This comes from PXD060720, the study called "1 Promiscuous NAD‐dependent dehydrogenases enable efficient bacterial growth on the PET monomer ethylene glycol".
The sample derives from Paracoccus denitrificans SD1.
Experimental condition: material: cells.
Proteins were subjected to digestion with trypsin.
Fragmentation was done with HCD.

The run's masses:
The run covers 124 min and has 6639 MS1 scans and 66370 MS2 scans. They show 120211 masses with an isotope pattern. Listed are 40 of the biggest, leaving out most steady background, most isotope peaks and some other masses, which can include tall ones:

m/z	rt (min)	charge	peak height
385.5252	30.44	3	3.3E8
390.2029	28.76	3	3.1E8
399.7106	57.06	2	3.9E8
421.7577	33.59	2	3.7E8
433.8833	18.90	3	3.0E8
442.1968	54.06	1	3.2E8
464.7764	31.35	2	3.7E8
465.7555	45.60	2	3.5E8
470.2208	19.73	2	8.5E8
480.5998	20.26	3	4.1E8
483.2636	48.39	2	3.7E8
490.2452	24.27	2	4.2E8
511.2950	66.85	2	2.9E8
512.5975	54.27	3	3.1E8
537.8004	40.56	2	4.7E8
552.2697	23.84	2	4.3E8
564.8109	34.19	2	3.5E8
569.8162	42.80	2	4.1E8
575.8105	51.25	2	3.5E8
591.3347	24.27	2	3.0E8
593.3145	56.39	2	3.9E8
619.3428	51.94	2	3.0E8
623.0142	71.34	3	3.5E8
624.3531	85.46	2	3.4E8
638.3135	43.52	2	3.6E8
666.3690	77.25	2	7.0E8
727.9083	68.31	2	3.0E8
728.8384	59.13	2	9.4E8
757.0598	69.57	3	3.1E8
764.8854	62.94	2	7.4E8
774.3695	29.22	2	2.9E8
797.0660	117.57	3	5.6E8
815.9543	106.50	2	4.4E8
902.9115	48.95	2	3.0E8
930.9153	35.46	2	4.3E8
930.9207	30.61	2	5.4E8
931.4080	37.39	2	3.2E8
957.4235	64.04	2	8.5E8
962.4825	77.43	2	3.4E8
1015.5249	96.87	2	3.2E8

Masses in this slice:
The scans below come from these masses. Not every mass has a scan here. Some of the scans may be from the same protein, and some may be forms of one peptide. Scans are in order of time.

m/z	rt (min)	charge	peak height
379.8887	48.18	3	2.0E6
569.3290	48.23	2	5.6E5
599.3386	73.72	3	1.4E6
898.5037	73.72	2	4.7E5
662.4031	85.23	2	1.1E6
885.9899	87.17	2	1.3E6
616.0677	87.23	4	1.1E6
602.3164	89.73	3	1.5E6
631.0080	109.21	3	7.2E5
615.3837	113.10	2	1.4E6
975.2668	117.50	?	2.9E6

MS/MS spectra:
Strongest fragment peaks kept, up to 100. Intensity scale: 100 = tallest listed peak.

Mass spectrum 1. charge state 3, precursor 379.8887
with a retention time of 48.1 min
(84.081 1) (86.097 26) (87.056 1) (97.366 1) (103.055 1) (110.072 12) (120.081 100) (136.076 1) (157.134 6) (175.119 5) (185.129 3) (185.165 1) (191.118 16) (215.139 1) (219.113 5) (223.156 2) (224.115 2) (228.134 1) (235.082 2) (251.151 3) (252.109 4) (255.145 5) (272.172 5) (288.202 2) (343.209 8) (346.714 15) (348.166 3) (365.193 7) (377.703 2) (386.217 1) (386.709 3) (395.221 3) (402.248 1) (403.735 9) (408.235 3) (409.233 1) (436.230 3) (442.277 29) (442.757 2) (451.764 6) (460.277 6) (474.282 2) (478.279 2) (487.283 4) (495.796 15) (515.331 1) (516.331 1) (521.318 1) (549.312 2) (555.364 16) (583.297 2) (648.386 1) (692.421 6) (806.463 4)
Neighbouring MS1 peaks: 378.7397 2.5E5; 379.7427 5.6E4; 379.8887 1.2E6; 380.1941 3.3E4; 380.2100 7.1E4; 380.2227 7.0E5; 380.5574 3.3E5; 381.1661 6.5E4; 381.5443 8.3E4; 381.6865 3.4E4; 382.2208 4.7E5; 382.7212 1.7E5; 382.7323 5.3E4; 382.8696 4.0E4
Candidate: FALNHIVAPR
Conf.: near certain, 99%
From: Xylose isomerase domain protein TIM barrel (Pden_1677, A1B2N0)
Labelled peaks:
  120.081 immonium F
  442.277 y4
  86.097 immonium L/I
  191.118 a2
  555.364 y5
  495.796 y9++
  346.714 y6++
  110.072 immonium H
  403.735 y7++
  343.209 y3
  365.193 LNH internal
  460.277 y8++
  157.134 AL-CO internal
  692.421 y6
  451.764 y8-NH3++
  219.113 b2
  175.119 y1
  255.145 y2-NH3
  272.172 y2
  487.283 y9-NH3++
  252.109 NH internal
  806.463 y7
  436.230 ALNH internal
  251.151 HI internal
  185.129 AL internal
  395.221 y7-NH3++
  583.297 b5
  223.156 HI-CO internal
  478.279 LNHI internal
  224.115 NH-CO internal
  87.056 immonium N
  228.134 LN internal

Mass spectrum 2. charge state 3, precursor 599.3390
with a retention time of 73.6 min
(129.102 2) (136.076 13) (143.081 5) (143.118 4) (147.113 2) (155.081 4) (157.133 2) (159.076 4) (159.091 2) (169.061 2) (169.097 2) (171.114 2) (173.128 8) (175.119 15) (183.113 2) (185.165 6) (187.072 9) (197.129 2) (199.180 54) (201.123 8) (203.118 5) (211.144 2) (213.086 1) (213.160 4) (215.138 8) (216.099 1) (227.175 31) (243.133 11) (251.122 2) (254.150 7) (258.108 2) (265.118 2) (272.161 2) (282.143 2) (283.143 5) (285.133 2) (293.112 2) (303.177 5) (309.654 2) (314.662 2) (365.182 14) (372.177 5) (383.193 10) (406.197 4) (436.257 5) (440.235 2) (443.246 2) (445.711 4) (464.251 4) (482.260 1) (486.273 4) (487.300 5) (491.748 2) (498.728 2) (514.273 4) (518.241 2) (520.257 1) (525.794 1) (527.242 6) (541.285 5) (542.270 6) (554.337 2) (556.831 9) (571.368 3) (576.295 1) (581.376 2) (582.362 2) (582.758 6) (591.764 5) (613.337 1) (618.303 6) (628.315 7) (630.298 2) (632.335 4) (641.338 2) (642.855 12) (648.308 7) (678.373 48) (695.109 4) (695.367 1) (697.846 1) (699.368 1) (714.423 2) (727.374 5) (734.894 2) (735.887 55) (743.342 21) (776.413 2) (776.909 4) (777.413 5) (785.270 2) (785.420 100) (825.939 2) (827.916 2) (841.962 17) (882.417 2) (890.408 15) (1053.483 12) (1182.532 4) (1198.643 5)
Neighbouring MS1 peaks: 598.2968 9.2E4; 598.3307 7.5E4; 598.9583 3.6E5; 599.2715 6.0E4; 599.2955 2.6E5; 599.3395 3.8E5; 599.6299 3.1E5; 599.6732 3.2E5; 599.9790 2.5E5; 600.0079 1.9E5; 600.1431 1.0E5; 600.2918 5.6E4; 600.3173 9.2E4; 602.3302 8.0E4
Candidate: LLVDAGDRLENLAQLR
Conf.: near certain, 99%
From: Xylose isomerase domain protein TIM barrel (Pden_1677, A1B2N0)
Labelled peaks:
  785.420 y14++
  735.887 y13++
  199.180 a2
  678.373 y12++
  227.175 b2
  841.962 y15++
  175.119 y1
  642.855 y11++
  243.133 LE internal
  187.072 DA internal
  556.831 y9++
  215.138 LE-CO internal
  185.165 LV-CO internal
  727.374 y13-NH3++
  777.413 y14-NH3++ isotope
  487.300 y4
  159.076 DA-CO internal
  213.160 LV internal
  776.909 y14-NH3++
  776.413 y14-H2O++
  714.423 y6

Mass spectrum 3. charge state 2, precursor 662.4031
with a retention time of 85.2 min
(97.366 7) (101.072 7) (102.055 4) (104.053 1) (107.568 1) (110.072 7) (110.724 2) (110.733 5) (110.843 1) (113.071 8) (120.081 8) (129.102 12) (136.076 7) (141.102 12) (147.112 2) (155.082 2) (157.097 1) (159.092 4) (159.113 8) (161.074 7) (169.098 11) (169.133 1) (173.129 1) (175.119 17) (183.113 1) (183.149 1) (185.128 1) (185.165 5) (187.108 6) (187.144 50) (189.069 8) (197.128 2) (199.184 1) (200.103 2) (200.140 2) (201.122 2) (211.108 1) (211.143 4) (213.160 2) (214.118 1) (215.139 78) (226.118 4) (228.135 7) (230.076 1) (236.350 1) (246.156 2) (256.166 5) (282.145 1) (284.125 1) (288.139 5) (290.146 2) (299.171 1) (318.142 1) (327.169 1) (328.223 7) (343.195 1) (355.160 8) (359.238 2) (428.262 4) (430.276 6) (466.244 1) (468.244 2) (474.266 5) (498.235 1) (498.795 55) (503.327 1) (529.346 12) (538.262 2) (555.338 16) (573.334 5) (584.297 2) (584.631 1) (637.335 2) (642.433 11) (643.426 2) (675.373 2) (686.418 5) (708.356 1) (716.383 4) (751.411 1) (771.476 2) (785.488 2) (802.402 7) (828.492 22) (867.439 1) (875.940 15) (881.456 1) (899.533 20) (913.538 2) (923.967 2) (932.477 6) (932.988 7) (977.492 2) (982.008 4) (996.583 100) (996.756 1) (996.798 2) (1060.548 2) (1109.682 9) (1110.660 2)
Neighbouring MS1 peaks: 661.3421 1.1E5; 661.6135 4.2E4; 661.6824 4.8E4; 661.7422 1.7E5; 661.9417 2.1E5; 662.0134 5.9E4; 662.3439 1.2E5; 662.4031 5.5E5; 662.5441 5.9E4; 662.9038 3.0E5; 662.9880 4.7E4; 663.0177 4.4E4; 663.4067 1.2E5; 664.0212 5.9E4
Candidate: TLLPAGEIVALAR
Conf.: near certain, 99%
From: NmrA family protein (Pden_4294, A1BA14)
Labelled peaks:
  996.583 y10
  215.139 b2
  498.795 y10++
  187.144 a2
  828.492 y8
  899.533 y9
  175.119 y1
  555.338 y11++
  529.346 y5
  141.102 PA-CO internal
  642.433 y6
  169.098 PA internal
  355.160 PAGE internal
  328.223 b3
  430.276 y4
  256.166 ALA internal
  185.165 IV-CO internal
  211.143 LP internal
  226.118 PAG internal
  102.055 immonium E
  771.476 y7
  468.244 PAGEI internal
  246.156 y2
  213.160 IV internal
  197.128 b2-H2O
  359.238 y3
  185.128 AL internal
  183.149 LP-CO internal

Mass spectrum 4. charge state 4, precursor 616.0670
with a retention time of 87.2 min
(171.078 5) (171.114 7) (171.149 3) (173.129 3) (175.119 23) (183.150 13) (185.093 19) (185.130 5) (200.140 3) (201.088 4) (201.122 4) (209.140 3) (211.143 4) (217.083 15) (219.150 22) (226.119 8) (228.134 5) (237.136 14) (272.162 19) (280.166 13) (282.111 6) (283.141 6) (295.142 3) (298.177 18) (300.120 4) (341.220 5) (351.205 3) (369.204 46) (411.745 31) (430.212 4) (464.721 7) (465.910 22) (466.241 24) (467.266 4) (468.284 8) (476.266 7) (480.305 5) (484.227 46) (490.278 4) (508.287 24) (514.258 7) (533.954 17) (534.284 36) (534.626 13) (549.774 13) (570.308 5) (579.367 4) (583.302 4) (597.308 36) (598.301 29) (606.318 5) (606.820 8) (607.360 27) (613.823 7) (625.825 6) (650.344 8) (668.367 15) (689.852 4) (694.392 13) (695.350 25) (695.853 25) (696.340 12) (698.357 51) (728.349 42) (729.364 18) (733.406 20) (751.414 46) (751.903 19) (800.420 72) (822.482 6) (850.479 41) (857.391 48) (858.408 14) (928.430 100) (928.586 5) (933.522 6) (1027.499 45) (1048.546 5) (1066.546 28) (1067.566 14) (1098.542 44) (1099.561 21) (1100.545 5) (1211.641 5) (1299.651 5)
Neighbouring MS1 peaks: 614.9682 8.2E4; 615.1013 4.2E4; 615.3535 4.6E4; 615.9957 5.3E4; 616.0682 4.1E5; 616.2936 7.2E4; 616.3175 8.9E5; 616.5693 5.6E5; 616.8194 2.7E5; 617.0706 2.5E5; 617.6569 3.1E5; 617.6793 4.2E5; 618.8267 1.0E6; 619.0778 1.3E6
Candidate: TGLVHVSGVTDPSLAVAEMLDGHR
Conf.: near certain, 99%
From: Xylose isomerase domain protein TIM barrel (Pden_1677, A1B2N0)
Labelled peaks:
  928.430 y8
  698.357 y13++
  857.391 y7
  751.414 b8
  369.204 y3
  484.227 y4
  1027.499 y9
  1098.542 y10
  728.349 y6
  850.479 b9
  597.308 y5
  1066.546 b11
  607.360 b6
  466.241 y13+++ isotope
  508.287 b5
  175.119 y1
  465.910 y13+++
  733.406 b8-H2O
  272.162 b3
  185.093 PS internal
  298.177 PSL internal
  217.083 TD internal
  237.136 VH internal
  549.774 y10++
  280.166 PSL-H2O internal
  694.392 b7
  606.820 y11++ isotope
  468.284 PSLAV internal
  464.721 y8++
  476.266 b10++
  171.114 GL internal
  514.258 y9++
  625.825 b13++
  282.111 DPS-H2O internal
  933.522 b10-H2O
  822.482 a9
  606.318 y11++
  1211.641 y11
  1048.546 b11-H2O
  185.130 LA internal
  689.852 y13-NH3++
  490.278 b5-H2O
  579.367 a6
  467.266 b10-H2O++
  201.088 AE internal
  300.120 DPS internal
  201.122 VT internal
  173.129 VT-CO internal
  209.140 VH-CO internal

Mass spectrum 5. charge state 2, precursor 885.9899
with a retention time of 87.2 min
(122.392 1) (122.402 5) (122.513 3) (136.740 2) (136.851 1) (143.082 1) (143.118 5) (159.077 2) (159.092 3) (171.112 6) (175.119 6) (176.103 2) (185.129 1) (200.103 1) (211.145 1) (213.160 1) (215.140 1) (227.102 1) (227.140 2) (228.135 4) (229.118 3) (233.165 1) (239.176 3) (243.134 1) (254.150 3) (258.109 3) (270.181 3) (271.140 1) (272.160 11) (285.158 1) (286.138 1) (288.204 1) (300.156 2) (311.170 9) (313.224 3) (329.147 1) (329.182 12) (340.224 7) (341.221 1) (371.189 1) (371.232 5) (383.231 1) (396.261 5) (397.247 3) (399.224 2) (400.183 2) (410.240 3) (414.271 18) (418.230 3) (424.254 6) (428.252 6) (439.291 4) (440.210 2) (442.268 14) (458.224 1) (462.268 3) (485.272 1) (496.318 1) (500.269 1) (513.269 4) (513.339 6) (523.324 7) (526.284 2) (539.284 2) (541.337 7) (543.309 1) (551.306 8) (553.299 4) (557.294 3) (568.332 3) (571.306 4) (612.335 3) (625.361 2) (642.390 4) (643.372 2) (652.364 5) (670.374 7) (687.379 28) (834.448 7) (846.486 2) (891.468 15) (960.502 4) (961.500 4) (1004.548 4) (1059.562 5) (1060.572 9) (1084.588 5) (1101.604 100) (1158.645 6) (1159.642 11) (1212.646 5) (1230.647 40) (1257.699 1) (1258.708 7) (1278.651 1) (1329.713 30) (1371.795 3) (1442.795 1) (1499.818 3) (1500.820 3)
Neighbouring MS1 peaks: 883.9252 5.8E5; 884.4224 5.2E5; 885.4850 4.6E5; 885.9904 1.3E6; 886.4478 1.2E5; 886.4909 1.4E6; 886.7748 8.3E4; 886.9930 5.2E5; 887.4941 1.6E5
Candidate: GLTGLVEPLGFPQSSLR
Conf.: near certain, 99%
From: Xylose isomerase domain protein TIM barrel (Pden_1677, A1B2N0)
Labelled peaks:
  1101.604 y10
  1230.647 y11
  1329.713 y12
  687.379 y6
  414.271 a5
  891.468 y8
  442.268 b5
  329.182 b4
  272.160 b3
  311.170 b4-H2O
  551.306 y10++
  541.337 b6
  670.374 b7
  523.324 b6-H2O
  834.448 y7
  171.112 b2
  513.339 a6
  424.254 b5-H2O
  175.119 y1
  1212.646 y11-H2O
  143.118 a2
  652.364 b7-H2O
  371.232 TGLV internal
  1004.548 y9
  254.150 b3-H2O
  1500.820 y14 isotope
  462.268 y4
  229.118 VE internal
  270.181 GLV internal
  1499.818 y14
  159.077 TG internal
  399.224 GLVE internal
  215.140 LT internal
  1442.795 y13
  211.145 PL internal
  288.204 y2
  213.160 LV internal
  227.102 EP internal
Looks chimeric with: AAAGELVVVDSLNIAEAK, charge 2, m/z 885.48; its peaks: b2 143.082, b4 271.140, b5 400.183, y4 418.230, b6 513.269, b7 612.335, y9 960.502, y10 1059.562, y12 1257.699

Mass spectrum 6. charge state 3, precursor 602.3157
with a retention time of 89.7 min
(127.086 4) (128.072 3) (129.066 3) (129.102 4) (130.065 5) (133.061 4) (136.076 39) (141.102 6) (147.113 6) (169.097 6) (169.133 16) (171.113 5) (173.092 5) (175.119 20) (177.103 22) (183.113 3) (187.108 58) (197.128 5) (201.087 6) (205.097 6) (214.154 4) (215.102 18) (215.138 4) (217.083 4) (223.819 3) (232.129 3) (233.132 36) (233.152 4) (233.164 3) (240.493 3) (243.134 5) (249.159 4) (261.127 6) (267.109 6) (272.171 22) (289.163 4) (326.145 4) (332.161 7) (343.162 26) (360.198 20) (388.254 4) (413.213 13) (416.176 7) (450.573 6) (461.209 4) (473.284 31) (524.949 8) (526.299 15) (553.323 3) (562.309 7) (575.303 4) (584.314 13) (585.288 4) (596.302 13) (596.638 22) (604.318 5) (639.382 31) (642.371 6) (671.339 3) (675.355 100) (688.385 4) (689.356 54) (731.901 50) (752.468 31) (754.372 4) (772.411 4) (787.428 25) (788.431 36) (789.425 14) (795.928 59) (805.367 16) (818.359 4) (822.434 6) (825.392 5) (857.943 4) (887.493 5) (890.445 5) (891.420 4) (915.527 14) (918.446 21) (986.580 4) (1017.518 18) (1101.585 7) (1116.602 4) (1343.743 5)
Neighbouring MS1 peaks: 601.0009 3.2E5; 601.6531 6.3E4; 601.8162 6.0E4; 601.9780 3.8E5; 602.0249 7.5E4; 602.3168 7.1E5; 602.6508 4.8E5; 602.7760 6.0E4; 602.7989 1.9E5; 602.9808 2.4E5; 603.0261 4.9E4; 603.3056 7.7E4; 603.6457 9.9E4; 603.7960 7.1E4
Candidate: no peptide assigned
Several fragments fit a peptide of similar m/z: M[Oxidation]IAELEDAYILLHEK, charge 3, m/z 601.98; its peaks: y1 147.113, b2 261.127, b3 332.161, y3 413.213, b4 461.209, y4 526.299, y5 639.382, y6 752.468, b7 818.359, y7 915.527

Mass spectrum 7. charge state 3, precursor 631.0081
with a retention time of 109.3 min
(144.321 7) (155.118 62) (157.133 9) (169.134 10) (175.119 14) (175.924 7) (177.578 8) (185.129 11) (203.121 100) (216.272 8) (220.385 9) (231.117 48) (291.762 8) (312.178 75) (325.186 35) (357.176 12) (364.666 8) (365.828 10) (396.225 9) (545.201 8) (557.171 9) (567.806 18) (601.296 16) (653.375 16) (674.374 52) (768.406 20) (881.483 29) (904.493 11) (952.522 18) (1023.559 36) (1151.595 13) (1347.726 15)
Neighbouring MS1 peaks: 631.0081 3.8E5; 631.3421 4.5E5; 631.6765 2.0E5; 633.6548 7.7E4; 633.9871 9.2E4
Candidate: VMLAEPVQAALDLLDHR
Conf.: near certain, 99%
From: histidine kinase (Pden_4656, A1BB23)
Labelled peaks:
  203.121 a2
  312.178 y2
  674.374 y12++
  231.117 b2
  1023.559 y9
  325.186 PVQ internal
  881.483 y7
  768.406 y6
  567.806 y10-NH3++
  952.522 y8
  653.375 y5
  1347.726 y12
  175.119 y1
  185.129 LA internal
  157.133 LA-CO internal
  396.225 PVQA internal

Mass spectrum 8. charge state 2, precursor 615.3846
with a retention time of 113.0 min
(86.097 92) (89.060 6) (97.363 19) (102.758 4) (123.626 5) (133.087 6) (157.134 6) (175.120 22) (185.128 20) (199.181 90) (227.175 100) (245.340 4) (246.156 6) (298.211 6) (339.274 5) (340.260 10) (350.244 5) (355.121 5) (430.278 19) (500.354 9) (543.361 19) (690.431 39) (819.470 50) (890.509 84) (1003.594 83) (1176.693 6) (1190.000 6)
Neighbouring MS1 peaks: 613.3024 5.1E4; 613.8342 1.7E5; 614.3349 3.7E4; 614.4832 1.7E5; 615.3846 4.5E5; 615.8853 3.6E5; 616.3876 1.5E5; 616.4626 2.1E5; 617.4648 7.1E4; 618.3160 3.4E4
Candidate: LLLAEFLALAR
Conf.: near certain, 99%
From: Xylose isomerase domain protein TIM barrel (Pden_1677, A1B2N0)
Labelled peaks:
  227.175 b2
  86.097 immonium L/I
  199.181 a2
  890.509 y8
  1003.594 y9
  819.470 y7
  690.431 y6
  175.120 y1
  185.128 LA internal
  430.278 y4
  543.361 y5
  340.260 b3
  246.156 y2
  157.134 LA-CO internal
  298.211 LLA internal

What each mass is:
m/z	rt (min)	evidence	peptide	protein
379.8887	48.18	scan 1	FALNHIVAPR	Xylose isomerase domain protein TIM barrel (A1B2N0)
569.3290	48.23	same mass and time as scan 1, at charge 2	FALNHIVAPR	Xylose isomerase domain protein TIM barrel (A1B2N0)
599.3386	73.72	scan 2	LLVDAGDRLENLAQLR	Xylose isomerase domain protein TIM barrel (A1B2N0)
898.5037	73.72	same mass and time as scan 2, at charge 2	LLVDAGDRLENLAQLR	Xylose isomerase domain protein TIM barrel (A1B2N0)
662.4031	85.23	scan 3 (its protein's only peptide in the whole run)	TLLPAGEIVALAR	NmrA family protein (A1BA14) (rests on one peptide)
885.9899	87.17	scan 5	GLTGLVEPLGFPQSSLR	Xylose isomerase domain protein TIM barrel (A1B2N0)
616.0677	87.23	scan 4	TGLVHVSGVTDPSLAVAEMLDGHR	Xylose isomerase domain protein TIM barrel (A1B2N0)
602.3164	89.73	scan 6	not assigned	-
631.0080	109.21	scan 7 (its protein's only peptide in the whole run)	VMLAEPVQAALDLLDHR	histidine kinase (A1BB23) (rests on one peptide)
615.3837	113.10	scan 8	LLLAEFLALAR	Xylose isomerase domain protein TIM barrel (A1B2N0)
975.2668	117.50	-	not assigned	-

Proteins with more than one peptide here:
- Scans 1, 2, 4, 5 and 8: 5 peptides of Xylose isomerase domain protein TIM barrel (Pden_1677, A1B2N0). These scans cover residues 3-23, 124-140 and 180-219 of its 266 residues.